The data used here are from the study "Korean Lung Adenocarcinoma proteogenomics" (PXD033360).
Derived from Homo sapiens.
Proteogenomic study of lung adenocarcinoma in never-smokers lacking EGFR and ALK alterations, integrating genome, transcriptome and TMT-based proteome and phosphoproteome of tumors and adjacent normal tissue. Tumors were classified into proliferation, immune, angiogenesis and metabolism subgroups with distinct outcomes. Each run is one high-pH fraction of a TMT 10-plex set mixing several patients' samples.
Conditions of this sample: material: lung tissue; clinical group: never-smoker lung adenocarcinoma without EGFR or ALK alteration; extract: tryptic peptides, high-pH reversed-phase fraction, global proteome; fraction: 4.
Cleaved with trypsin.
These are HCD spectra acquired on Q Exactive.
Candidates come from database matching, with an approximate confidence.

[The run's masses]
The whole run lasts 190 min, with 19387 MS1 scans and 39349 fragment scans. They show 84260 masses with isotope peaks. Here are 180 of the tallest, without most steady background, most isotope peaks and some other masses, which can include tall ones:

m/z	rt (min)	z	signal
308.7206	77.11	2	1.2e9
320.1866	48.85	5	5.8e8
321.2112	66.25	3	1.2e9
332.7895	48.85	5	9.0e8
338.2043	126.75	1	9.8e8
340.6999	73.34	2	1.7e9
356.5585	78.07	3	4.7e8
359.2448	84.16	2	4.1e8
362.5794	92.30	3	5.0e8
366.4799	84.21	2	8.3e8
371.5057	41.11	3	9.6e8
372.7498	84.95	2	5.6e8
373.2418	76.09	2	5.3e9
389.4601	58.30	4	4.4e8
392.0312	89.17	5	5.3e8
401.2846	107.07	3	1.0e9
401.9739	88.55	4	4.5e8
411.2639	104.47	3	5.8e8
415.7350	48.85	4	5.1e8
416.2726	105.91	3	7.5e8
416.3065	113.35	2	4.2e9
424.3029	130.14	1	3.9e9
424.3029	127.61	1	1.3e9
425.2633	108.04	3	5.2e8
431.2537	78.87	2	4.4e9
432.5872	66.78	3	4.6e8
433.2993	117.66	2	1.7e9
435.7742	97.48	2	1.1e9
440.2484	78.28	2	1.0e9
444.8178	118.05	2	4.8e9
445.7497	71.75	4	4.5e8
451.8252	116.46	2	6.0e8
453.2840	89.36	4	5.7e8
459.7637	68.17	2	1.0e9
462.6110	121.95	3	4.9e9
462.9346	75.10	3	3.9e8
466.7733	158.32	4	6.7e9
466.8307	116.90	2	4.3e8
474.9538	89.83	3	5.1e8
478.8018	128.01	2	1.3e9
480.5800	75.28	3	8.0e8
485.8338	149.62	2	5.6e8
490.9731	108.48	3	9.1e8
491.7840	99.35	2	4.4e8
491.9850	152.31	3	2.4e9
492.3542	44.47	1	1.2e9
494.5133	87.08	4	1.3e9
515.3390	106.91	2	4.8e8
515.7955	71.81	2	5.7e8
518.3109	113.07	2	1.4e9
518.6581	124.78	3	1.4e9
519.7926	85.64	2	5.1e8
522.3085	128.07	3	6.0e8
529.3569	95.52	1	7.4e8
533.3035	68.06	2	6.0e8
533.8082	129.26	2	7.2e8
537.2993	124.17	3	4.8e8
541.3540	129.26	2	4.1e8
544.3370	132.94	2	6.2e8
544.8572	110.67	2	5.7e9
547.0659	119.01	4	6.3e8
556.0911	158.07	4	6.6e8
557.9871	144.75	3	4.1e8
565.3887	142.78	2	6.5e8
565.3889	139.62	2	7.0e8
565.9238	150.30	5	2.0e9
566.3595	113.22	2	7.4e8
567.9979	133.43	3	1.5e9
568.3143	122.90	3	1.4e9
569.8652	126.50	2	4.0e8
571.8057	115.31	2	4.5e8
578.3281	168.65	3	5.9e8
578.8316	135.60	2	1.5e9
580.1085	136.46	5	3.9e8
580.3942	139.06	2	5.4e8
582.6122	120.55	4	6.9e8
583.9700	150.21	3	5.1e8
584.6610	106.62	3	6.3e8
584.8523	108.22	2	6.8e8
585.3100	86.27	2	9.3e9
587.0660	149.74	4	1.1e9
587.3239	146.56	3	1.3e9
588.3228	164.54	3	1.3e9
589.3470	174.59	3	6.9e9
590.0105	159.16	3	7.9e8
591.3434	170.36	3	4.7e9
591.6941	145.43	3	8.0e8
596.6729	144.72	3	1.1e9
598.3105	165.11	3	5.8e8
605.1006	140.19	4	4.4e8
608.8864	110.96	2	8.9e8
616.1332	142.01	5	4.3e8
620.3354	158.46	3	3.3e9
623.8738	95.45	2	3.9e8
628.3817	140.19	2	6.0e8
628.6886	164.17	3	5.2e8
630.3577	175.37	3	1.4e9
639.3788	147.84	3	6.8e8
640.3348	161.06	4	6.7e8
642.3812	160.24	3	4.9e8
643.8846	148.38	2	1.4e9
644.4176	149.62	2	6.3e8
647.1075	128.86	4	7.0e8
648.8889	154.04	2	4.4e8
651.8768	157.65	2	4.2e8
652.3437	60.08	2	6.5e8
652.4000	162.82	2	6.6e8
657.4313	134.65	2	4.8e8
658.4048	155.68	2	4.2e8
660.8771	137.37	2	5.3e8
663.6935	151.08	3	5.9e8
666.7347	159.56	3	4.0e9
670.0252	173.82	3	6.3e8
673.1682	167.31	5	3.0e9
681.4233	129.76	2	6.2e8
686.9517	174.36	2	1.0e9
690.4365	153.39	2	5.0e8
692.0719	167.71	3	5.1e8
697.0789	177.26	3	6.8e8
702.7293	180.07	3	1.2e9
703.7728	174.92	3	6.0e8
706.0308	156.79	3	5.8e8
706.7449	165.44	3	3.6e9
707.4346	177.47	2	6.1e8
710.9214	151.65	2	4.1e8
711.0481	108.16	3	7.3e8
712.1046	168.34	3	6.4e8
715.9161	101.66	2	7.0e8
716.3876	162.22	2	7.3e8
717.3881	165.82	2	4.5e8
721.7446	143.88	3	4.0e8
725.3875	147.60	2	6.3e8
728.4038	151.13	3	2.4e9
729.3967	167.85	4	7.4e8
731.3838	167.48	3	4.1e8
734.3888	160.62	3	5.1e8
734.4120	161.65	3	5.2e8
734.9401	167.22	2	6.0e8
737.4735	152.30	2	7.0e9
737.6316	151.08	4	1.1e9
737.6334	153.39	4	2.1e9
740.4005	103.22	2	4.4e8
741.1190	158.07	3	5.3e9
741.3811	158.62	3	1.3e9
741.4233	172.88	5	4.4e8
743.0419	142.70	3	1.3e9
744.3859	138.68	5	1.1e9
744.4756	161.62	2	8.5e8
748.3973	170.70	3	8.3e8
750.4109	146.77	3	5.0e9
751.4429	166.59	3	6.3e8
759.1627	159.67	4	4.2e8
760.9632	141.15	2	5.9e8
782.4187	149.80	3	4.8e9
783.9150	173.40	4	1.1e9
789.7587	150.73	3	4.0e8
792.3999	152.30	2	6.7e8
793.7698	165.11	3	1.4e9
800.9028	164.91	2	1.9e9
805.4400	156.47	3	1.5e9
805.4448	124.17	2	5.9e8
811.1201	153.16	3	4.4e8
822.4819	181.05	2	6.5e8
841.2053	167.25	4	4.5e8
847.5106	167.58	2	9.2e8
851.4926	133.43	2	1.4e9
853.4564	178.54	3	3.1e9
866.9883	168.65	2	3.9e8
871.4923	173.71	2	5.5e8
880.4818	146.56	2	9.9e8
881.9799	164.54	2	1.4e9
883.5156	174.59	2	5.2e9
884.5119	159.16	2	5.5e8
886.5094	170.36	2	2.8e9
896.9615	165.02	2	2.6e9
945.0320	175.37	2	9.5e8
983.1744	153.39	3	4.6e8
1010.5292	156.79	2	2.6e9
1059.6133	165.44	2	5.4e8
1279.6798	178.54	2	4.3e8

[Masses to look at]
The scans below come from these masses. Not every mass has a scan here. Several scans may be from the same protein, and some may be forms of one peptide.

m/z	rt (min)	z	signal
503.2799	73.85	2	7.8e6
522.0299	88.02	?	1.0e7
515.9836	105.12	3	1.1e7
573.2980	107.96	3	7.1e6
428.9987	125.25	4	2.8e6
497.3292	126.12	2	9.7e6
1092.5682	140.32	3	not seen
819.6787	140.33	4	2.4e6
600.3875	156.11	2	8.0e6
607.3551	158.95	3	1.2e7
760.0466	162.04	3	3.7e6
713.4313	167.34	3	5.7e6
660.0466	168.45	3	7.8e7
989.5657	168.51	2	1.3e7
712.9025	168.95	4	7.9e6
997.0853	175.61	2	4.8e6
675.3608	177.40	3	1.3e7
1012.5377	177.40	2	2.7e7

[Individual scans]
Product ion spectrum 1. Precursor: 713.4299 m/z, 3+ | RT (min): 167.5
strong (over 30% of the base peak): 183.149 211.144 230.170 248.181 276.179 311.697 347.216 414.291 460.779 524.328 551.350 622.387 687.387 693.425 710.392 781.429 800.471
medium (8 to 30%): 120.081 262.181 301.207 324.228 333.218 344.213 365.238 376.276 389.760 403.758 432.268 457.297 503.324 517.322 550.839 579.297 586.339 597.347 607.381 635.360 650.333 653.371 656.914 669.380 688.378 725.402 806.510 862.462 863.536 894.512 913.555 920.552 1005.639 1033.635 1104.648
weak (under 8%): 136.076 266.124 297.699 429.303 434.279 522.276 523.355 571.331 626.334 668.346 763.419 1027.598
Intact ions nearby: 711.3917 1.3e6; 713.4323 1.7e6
Leading candidate: no reliable match

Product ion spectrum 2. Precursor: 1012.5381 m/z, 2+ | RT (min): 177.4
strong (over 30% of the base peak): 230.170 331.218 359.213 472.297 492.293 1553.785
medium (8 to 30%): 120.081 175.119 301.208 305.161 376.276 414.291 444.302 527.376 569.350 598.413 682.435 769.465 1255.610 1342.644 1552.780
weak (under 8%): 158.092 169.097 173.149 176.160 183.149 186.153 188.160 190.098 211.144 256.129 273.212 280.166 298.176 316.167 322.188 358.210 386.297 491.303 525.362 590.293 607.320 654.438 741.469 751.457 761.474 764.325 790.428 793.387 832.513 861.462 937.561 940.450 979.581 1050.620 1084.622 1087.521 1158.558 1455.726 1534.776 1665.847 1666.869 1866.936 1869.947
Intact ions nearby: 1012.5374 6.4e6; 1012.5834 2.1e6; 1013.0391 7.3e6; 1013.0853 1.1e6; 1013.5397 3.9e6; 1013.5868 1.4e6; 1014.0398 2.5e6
Leading candidate: [TMT6plex]-ELPLSPAFFGEDGIFR
Confidence: near certain
From: Pre-B-cell leukemia transcription factor-interacting protein 1 (PBXIP1, Q96AQ6)
Peak assignments: 359.213: b1, 492.293: y4, 472.297: b2, 230.170: tag ion, 331.218: a1, 1553.785: y14 isotope, 1552.780: y14, 444.302: a2, 1255.610: y11, 175.119: y1, 769.465: b5, 682.435: b4, 569.350: b3, 120.081: F immonium, 1342.644: y12, 305.161: y2-NH3, 607.320: y5, 654.438: a4, 183.149: int LP-CO, 793.387: y7, 937.561: b7, 751.457: b5-H2O, 741.469: a5, 211.144: int LP, 316.167: int PAF, 940.450: y8, 1455.726: y13, 1087.521: y9, 298.176: int PLS, 158.092: y1-NH3, 256.129: int SPA, 1084.622: b8, 169.097: int PA, 322.188: y2, 1158.558: y10, 1534.776: y14-H2O, 280.166: int PLS-H2O, 590.293: y5-NH3

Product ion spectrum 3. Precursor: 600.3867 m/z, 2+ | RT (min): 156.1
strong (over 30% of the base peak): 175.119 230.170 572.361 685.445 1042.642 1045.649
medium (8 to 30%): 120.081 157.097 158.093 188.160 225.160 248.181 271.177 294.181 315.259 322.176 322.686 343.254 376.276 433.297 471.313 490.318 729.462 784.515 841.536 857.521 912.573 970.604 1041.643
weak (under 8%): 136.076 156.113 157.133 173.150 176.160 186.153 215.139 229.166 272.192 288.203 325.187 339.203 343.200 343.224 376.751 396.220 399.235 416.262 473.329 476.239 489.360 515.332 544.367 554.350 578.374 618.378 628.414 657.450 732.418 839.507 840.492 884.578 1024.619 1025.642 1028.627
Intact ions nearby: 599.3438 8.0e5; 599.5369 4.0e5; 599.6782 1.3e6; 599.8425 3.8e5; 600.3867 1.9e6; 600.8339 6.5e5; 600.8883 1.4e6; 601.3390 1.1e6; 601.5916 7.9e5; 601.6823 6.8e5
Leading candidate: [TMT6plex]-LQTLVGALR
Confidence: near certain
From: Cerebellar degeneration-related protein 2-like (CDR2L, Q86X02)
Peak assignments: 230.170: tag ion, 175.119: y1, 685.445: b4, 572.361: b3, 841.536: b6, 857.521: y8, 343.254: b1, 315.259: a1, 471.313: b2, 912.573: b7, 784.515: b5, 271.177: y2-NH3, 158.093: y1-NH3, 729.462: y7, 157.097: int VG, 515.332: y5, 416.262: y4, 544.367: a3, 628.414: y6, 657.450: a4, 554.350: b3-H2O, 399.235: y4-NH3, 884.578: a7, 288.203: y2, 215.139: int TL, 839.507: y8-H2O, 325.187: int QTL-H2O, 840.492: y8-NH3, 343.200: int QTL

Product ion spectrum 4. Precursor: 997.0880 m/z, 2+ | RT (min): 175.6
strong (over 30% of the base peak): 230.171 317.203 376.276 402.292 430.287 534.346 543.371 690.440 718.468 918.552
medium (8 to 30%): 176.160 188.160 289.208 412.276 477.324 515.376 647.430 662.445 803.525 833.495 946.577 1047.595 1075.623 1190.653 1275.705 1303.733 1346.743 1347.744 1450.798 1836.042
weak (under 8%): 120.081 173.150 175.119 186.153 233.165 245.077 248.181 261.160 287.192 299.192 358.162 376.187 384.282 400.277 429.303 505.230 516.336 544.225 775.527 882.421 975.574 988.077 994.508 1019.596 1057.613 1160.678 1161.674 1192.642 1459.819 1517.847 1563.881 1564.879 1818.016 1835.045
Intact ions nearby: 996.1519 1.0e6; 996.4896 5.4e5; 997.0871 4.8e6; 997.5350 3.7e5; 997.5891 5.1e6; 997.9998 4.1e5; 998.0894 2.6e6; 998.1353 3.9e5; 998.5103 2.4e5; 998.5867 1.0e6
Leading candidate: [TMT6plex]-SIIFIDELDAIGTK[TMT6plex]
Confidence: near certain
From: 26S proteasome regulatory subunit 6A (PSMC3, P17980)
Peak assignments: 430.287: b2, 543.371: b3, 230.171: tag ion, 317.203: b1, 534.346: y3, 690.440: b4, 718.468: y5, 376.276: y1, 402.292: a2, 918.552: b6, 1275.705: b9, 803.525: b5, 647.430: y4, 515.376: a3, 477.324: y2, 289.208: a1, 1047.595: b7, 1075.623: y8, 833.495: y6, 1190.653: y9, 1450.798: y11, 1303.733: y10, 1347.744: b10 isotope, 662.445: a4, 1346.743: b10, 946.577: y7, 412.276: b2-H2O, 120.081: F immonium, 1057.613: y8-H2O, 1564.879: y12 isotope, 1161.674: b8 isotope, 1160.678: b8, 1563.881: y12, 261.160: int IF, 358.162: int IDE, 775.527: a5, 233.165: int IF-CO, 1459.819: b11, 245.077: int DE, 516.336: y3-H2O, 988.077: prec-H2O++, 1019.596: a7, 376.187: int FID, 505.230: int FIDE

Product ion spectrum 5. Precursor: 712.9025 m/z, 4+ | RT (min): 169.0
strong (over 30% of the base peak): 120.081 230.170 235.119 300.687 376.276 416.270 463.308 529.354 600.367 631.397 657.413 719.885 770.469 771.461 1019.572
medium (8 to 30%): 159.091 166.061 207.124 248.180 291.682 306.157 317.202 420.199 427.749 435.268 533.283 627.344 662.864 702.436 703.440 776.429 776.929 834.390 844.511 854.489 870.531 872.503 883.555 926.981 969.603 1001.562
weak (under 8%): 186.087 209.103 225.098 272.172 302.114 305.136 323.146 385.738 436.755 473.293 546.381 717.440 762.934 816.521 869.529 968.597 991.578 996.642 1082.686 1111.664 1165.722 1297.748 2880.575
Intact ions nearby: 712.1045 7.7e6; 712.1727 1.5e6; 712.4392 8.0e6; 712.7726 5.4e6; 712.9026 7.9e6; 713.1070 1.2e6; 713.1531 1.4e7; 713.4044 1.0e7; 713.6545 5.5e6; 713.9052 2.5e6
Leading candidate: [TMT6plex]-SVLQNTFPHANIWDILGIHSK[TMT6plex]
Confidence: near certain
From: UDP-glucose:glycoprotein glucosyltransferase 2 (UGGT2, Q9NYU1)
Peak assignments: 463.308: y2, 600.367: y3, 771.461: b5, 770.469: y5, 529.354: b3, 376.276: y1, 235.119: int PH, 230.170: tag ion, 657.413: b4, 719.885: b11++, 300.687: y3++, 1019.572: b7, 416.270: b2, 120.081: F immonium, 926.981: b14++, 872.503: b6, 291.682: y3-H2O++, 883.555: y6, 776.929: b12++ isotope, 207.124: int PH-CO, 533.283: int PHANI, 662.864: b10++, 159.091: W immonium, 854.489: b6-H2O, 420.199: int PHAN, 627.344: b9++, 776.429: b12++, 1001.562: b7-H2O, 317.202: b1, 306.157: int PHA, 844.511: a6, 991.578: a7, 996.642: y7, 762.934: y11++, 1297.748: y9, 1111.664: y8, 186.087: int AN, 385.738: y5++, 302.114: int WD, 323.146: int HAN, 209.103: int HA, 225.098: int HS

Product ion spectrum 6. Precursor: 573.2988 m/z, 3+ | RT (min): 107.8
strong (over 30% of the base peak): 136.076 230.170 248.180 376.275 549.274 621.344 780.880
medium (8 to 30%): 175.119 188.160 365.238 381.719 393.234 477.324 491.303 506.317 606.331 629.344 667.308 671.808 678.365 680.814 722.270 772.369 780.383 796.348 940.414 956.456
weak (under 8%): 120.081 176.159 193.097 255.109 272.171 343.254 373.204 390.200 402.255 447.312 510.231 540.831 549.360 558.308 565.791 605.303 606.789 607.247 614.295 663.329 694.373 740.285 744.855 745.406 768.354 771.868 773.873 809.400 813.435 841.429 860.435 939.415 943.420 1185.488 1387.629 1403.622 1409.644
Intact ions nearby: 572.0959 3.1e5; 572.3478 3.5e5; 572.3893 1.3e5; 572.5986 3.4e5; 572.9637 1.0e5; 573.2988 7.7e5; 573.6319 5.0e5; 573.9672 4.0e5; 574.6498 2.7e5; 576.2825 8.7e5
Leading candidate: [TMT6plex]-YLDGYDRDDK[TMT6plex]
Confidence: near certain
From: Acidic leucine-rich nuclear phosphoprotein 32 family member A (ANP32A, P39687)
Peak assignments: 230.170: tag ion, 376.275: y1, 549.274: y7++, 621.344: b3, 136.076: Y immonium, 678.365: b4, 393.234: b1, 381.719: y4++, 606.331: y3, 491.303: y2, 956.456: b6, 365.238: a1, 671.808: b9++, 506.317: b2, 614.295: b8++, 841.429: b5, 813.435: a5, 373.204: y4-NH3++, 663.329: y9++, 860.435: y5-NH3, 606.789: y8++, 745.406: y4-NH3

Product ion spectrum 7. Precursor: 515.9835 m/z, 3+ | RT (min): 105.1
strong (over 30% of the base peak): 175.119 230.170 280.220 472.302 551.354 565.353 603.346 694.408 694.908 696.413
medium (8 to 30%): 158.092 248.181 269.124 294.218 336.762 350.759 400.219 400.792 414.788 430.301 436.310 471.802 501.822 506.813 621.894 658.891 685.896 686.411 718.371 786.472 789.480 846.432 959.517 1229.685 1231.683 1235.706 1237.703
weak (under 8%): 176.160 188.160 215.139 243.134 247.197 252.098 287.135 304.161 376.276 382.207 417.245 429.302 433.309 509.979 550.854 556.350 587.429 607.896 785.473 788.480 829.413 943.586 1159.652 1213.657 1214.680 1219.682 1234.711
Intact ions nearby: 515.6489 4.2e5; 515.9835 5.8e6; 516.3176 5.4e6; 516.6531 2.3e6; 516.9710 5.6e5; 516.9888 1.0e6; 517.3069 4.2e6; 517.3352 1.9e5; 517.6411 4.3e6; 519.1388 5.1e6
Leading candidate: [TMT6plex]-K[TMT6plex]LQDSVLER
Confidence: near certain
From: Golgi phosphoprotein 3-like (GOLPH3L, Q9H4A5)
Peak assignments: 472.302: b4++, 175.119: y1, 603.346: y5, 230.170: tag ion, 565.353: b6++, 621.894: b7++, 294.218: b1++, 959.517: y8, 718.371: y6, 506.813: b5-H2O++, 158.092: y1-NH3, 414.788: b3++, 350.759: b2++, 686.411: b8++, 846.432: y7, 400.219: y3-NH3, 417.245: y3, 304.161: y2, 243.134: int LE, 287.135: y2-NH3, 556.350: b6-H2O++, 509.979: prec-H2O+++, 215.139: int LE-CO, 587.429: b1

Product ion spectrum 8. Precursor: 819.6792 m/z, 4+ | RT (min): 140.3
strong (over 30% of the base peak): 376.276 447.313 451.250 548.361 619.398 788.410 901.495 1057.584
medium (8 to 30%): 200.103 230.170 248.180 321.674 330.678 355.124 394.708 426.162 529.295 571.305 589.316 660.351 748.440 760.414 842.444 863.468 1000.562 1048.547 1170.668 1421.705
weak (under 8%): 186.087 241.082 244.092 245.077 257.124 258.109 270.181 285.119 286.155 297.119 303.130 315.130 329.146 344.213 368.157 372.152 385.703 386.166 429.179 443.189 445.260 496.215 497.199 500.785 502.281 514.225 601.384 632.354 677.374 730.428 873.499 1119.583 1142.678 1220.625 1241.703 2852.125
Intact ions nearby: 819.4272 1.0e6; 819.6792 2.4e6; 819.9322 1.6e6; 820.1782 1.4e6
Leading candidate: [TMT6plex]-NTGSAQLVGLAQENAAVSNTAGQDEATAK[TMT6plex] as its M+1 isotope
Confidence: near certain
From: Protein phosphatase 1 regulatory subunit 21 (PPP1R21, Q6ZMI0)
Peak assignments: 788.410: b6, 548.361: y3, 376.276: y1, 901.495: b7, 447.313: y2, 619.398: y4, 1057.584: b9, 1000.562: b8, 230.170: tag ion, 1048.547: y8, 748.440: y5, 589.316: b4, 660.351: b5, 863.468: y6, 1170.668: b10, 571.305: b4-H2O, 200.103: int AQ, 760.414: a6, 1421.705: y12, 1241.703: b11, 1119.583: y9, 186.087: int NA, 285.119: int SNT-H2O, 257.124: int NAA, 730.428: y5-H2O, 344.213: b1, 372.152: int QEN, 297.119: int ENA-H2O, 244.092: int EN, 873.499: a7, 1142.678: a10, 329.146: int AQE, 502.281: b3, 303.130: int SNT, 245.077: int DE, 258.109: int QE, 270.181: int LVG, 1220.625: y10, 443.189: int AQEN, 601.384: y4-H2O, 445.260: b2, 315.130: int ENA, 632.354: a5, 386.166: int ENAA

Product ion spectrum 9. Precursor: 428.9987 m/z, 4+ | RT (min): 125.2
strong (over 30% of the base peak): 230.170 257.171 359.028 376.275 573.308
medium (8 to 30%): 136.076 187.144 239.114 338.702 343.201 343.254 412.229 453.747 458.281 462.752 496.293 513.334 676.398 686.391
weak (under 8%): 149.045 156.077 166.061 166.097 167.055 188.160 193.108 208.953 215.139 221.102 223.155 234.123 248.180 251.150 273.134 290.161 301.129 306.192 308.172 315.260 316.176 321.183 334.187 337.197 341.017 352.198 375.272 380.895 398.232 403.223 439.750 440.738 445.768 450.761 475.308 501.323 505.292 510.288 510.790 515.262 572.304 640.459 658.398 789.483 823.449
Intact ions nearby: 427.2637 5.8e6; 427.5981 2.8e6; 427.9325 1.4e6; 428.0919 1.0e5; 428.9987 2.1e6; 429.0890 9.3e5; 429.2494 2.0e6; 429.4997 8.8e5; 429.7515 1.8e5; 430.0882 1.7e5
Leading candidate: [TMT6plex]-LDDLHTLYHK[TMT6plex]
Confidence: near certain
From: Golgi-associated PDZ and coiled-coil motif-containing protein (GOPC, Q9HD26)
Peak assignments: 573.308: b3, 376.275: y1, 230.170: tag ion, 257.171: y2++, 458.281: b2, 686.391: b4, 513.334: y2, 453.747: b6-H2O++, 136.076: Y immonium, 462.752: b6++, 187.144: int TL-CO, 676.398: y3, 343.254: b1, 239.114: int HT, 412.229: b5++, 338.702: y3++, 343.201: y6+++, 445.768: y5++, 251.150: int LH, 315.260: a1, 505.292: y6-H2O++, 334.187: int LHT-H2O, 515.262: int HTLY, 301.129: int YH, 215.139: int TL, 789.483: y4, 352.198: int LHT, 273.134: int YH-CO, 658.398: a4, 221.102: int HT-H2O, 823.449: b5, 403.223: b5-H2O++, 380.895: y7+++, 510.790: b7-H2O++ isotope, 223.155: int LH-CO, 510.288: b7-H2O++

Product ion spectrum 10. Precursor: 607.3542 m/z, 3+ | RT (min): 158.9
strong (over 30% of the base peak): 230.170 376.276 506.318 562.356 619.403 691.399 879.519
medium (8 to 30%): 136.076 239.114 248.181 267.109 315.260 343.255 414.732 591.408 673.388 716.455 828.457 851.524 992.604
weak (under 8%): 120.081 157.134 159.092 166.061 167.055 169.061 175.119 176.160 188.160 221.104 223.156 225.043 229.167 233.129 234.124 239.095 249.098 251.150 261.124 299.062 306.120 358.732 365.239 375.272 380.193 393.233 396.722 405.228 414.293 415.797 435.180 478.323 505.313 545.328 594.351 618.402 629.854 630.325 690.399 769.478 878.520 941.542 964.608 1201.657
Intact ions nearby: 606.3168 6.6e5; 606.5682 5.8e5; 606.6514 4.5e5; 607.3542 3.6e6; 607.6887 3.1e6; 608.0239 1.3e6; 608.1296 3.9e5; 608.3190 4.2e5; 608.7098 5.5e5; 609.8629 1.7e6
Leading candidate: [TMT6plex]-IYLPYLHEWK[TMT6plex]
Confidence: near certain
From: Tumor susceptibility gene 101 protein (TSG101, Q99816)
Peak assignments: 619.403: b3, 506.318: b2, 562.356: y2, 230.170: tag ion, 376.276: y1, 691.399: y3, 879.519: b5, 343.255: b1, 828.457: y4, 992.604: b6, 315.260: a1, 851.524: a5, 267.109: int HE, 673.388: y3-H2O, 591.408: a3, 136.076: Y immonium, 414.732: y4++, 716.455: b4, 239.114: int HE-CO, 251.150: int LH, 964.608: a6, 478.323: a2, 249.098: int HE-H2O, 233.129: int PY-CO, 261.124: int PY, 223.156: int LH-CO, 159.092: W immonium, 941.542: y5, 1201.657: y7, 629.854: b8++, 380.193: int LHE, 545.328: y2-NH3

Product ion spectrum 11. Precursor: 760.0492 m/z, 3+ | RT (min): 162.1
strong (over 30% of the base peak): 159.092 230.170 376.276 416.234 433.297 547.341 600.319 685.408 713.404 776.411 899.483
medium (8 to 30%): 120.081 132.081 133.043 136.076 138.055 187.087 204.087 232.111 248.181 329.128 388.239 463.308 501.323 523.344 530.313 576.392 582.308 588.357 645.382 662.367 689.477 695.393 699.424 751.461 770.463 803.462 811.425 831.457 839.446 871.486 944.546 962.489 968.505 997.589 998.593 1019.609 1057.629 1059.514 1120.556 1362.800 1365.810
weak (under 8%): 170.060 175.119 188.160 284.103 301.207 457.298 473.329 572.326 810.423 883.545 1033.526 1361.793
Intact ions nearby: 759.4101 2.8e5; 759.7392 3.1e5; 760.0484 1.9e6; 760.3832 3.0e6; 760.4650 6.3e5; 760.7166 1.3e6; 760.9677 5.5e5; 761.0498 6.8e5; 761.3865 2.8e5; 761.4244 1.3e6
Leading candidate: [TMT6plex]-ADPSLWC[Carbamidomethyl]VSAWNDNGK[TMT6plex]
Confidence: near certain
From: Alpha-1,3-mannosyl-glycoprotein 2-beta-N-acetylglucosaminyltransferase (MGAT1, P26572)
Peak assignments: 159.092: W immonium, 713.404: b5, 230.170: tag ion, 416.234: b2, 376.276: y1, 547.341: y3, 776.411: y5, 899.483: b6, 600.319: b4, 433.297: y2, 685.408: a5, 662.367: y4, 962.489: y6, 695.393: b5-H2O, 582.308: b4-H2O, 1059.514: b7, 133.043: C(cam) immonium, 1120.556: y8, 871.486: a6, 388.239: a2, 530.313: y3-NH3, 301.207: b1, 1033.526: y7, 572.326: a4
Probable co-eluting peptide: [TMT6plex]-GTLSGWILSK[TMT6plex] (2+, m/z 760.46): 463.308: y2, 501.323: b3, 576.392: y3, 588.357: b4, 689.477: y4, 831.457: b6, 944.546: b7, 1019.609: y7, 1057.629: b8

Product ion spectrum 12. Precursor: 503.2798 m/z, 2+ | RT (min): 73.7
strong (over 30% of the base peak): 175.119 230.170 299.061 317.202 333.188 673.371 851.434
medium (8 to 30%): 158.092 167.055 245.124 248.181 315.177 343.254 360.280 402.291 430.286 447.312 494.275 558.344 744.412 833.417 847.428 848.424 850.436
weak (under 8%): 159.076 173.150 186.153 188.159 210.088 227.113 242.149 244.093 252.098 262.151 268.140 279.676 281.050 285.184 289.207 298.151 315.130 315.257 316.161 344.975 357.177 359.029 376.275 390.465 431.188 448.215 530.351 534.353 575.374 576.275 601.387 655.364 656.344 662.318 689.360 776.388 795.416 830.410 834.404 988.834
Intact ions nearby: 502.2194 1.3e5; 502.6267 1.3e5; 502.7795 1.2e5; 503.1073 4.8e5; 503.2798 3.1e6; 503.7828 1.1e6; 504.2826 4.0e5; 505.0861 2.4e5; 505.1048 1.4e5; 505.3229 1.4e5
Leading candidate: [TMT6plex]-SLQDASR
Confidence: near certain
From: Pre-B-cell leukemia transcription factor-interacting protein 1 (PBXIP1, Q96AQ6)
Peak assignments: 673.371: b4, 333.188: y3, 175.119: y1, 230.170: tag ion, 317.202: b1, 430.286: b2, 158.092: y1-NH3, 558.344: b3, 245.124: y2-NH3, 744.412: b5, 402.291: a2, 494.275: prec-H2O++, 315.177: y3-H2O, 289.207: a1, 689.360: y6, 656.344: b4-NH3, 576.275: y5, 262.151: y2, 316.161: y3-NH3, 448.215: y4, 530.351: a3, 159.076: int AS, 357.177: int LQD, 431.188: y4-NH3, 315.130: int QDA, 244.093: int QD, 242.149: int LQ, 655.364: b4-H2O

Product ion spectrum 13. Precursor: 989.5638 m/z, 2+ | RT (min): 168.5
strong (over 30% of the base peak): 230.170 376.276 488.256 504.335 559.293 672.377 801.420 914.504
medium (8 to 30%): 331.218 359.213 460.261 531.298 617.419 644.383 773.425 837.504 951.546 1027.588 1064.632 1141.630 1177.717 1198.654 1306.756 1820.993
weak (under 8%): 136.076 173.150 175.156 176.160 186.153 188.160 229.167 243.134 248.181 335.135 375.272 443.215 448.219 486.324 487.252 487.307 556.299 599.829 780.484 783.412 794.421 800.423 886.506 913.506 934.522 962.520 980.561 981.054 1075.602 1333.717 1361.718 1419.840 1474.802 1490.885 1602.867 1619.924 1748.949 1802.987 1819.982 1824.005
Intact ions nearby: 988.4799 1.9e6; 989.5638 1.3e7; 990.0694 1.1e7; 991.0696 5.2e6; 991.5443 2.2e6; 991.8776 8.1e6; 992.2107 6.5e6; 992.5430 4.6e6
Leading candidate: [TMT6plex]-EEALELINGYIQK[TMT6plex]
Confidence: near certain
From: Peptidyl-prolyl cis-trans isomerase NIMA-interacting 1 (PIN1, Q13526)
Peak assignments: 801.420: b5, 230.170: tag ion, 914.504: b6, 559.293: b3, 488.256: b2, 376.276: y1, 672.377: b4, 504.335: y2, 951.546: y6, 359.213: b1, 617.419: y3, 1027.588: b7, 837.504: y5, 1064.632: y7, 460.261: a2, 531.298: a3, 331.218: a1, 773.425: a5, 1177.717: y8, 1198.654: b9, 1141.630: b8, 644.383: a4, 1306.756: y9, 1361.718: b10, 981.054: prec-NH3++, 886.506: a6, 487.307: y2-NH3, 1333.717: a10, 780.484: y4, 1419.840: y10, 934.522: y6-NH3, 136.076: Y immonium, 1474.802: b11, 335.135: int NGY, 243.134: int LE, 1490.885: y11, 980.561: prec-H2O++, 1619.924: y12, 486.324: y2-H2O, 448.219: int INGY, 1602.867: b12, 783.412: b5-H2O, 443.215: int EALE

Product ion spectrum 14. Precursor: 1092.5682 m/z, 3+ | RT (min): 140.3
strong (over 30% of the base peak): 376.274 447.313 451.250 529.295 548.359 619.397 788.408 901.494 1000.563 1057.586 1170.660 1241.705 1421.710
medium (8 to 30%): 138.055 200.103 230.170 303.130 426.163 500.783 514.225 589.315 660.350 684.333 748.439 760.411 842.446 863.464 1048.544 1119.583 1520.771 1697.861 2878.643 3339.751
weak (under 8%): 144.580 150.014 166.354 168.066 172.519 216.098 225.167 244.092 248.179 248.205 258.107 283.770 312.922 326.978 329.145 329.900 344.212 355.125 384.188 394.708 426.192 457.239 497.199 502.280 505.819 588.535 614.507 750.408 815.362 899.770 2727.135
Leading candidate: [TMT6plex]-NTGSAQLVGLAQENAAVSNTAGQDEATAK[TMT6plex] as its M+1 isotope
Confidence: near certain
From: Protein phosphatase 1 regulatory subunit 21 (PPP1R21, Q6ZMI0)
Peak assignments: 788.408: b6, 1000.563: b8, 901.494: b7, 1170.660: b10, 548.359: y3, 1057.586: b9, 447.313: y2, 376.274: y1, 1421.710: y12, 619.397: y4, 1241.705: b11, 230.170: tag ion, 748.439: y5, 1048.544: y8, 863.464: y6, 660.350: b5, 1119.583: y9, 589.315: b4, 1520.771: y13, 200.103: int AQ, 760.411: a6, 303.130: int SNT, 258.107: int QE, 244.092: int EN, 502.280: b3, 344.212: b1, 329.145: int AQE, 216.098: int NT

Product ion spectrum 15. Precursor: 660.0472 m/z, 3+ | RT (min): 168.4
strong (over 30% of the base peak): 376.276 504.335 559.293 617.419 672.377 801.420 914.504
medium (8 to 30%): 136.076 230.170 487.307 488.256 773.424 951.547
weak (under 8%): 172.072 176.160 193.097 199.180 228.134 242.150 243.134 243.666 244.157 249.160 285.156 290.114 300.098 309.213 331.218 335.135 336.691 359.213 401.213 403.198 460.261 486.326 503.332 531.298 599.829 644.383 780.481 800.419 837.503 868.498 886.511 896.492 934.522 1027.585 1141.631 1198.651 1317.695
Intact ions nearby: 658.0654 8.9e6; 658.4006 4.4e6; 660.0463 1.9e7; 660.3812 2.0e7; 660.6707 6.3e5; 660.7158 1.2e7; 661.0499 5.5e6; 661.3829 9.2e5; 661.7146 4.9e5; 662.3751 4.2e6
Same neutral mass as scan 13, at another charge and at about the same time. Recurring here: that scan's b8, b9, y1, y2, y3, y4, y5 and y6.
Leading candidate: [TMT6plex]-EEALELINGYIQK[TMT6plex]
Confidence: near certain
From: Peptidyl-prolyl cis-trans isomerase NIMA-interacting 1 (PIN1, Q13526)
Peak assignments: 801.420: b5, 504.335: y2, 914.504: b6, 376.276: y1, 672.377: b4, 559.293: b3, 617.419: y3, 230.170: tag ion, 136.076: Y immonium, 488.256: b2, 487.307: y2-NH3, 773.424: a5, 951.547: y6, 837.503: y5, 359.213: b1, 1027.585: b7, 172.072: int NG, 335.135: int NGY, 486.326: y2-H2O, 780.481: y4, 531.298: a3, 644.383: a4, 886.511: a6, 1198.651: b9, 285.156: int ING, 228.134: int IN, 896.492: b6-H2O, 331.218: a1, 934.522: y6-NH3, 460.261: a2, 1141.631: b8, 244.157: y2-NH3++, 309.213: y3++, 243.134: int LE, 242.150: int IQ

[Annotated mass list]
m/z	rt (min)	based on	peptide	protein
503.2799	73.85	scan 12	[TMT6plex]-SLQDASR	PBXIP1
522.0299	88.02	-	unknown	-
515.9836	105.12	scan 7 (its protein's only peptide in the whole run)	[TMT6plex]-K[TMT6plex]LQDSVLER	GOLPH3L (rests on one peptide)
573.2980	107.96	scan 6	[TMT6plex]-YLDGYDRDDK[TMT6plex]	ANP32A
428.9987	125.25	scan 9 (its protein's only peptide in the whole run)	[TMT6plex]-LDDLHTLYHK[TMT6plex]	GOPC (rests on one peptide)
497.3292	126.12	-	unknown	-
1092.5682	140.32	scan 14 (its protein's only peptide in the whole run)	[TMT6plex]-NTGSAQLVGLAQENAAVSNTAGQDEATAK[TMT6plex] as its M+1 isotope	PPP1R21 (rests on one peptide)
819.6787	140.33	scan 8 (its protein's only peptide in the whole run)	[TMT6plex]-NTGSAQLVGLAQENAAVSNTAGQDEATAK[TMT6plex] as its M+1 isotope	PPP1R21 (rests on one peptide)
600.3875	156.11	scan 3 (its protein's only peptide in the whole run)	[TMT6plex]-LQTLVGALR	CDR2L (rests on one peptide)
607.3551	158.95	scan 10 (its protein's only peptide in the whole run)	[TMT6plex]-IYLPYLHEWK[TMT6plex]	TSG101 (rests on one peptide)
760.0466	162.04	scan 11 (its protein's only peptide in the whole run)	[TMT6plex]-ADPSLWC[Carbamidomethyl]VSAWNDNGK[TMT6plex]	MGAT1 (rests on one peptide)
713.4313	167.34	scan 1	unknown	-
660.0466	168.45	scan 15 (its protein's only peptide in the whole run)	[TMT6plex]-EEALELINGYIQK[TMT6plex]	PIN1 (rests on one peptide)
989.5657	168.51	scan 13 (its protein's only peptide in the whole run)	[TMT6plex]-EEALELINGYIQK[TMT6plex]	PIN1 (rests on one peptide)
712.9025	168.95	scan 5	[TMT6plex]-SVLQNTFPHANIWDILGIHSK[TMT6plex]	UGGT2
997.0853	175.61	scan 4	[TMT6plex]-SIIFIDELDAIGTK[TMT6plex]	PSMC3
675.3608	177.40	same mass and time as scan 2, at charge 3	[TMT6plex]-ELPLSPAFFGEDGIFR	PBXIP1
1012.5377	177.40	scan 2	[TMT6plex]-ELPLSPAFFGEDGIFR	PBXIP1

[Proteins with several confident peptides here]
- Scans 2 and 12: 2 peptides of Pre-B-cell leukemia transcription factor-interacting protein 1 (PBXIP1, Q96AQ6). These scans cover residues 415-421 and 635-650 of its 731 residues.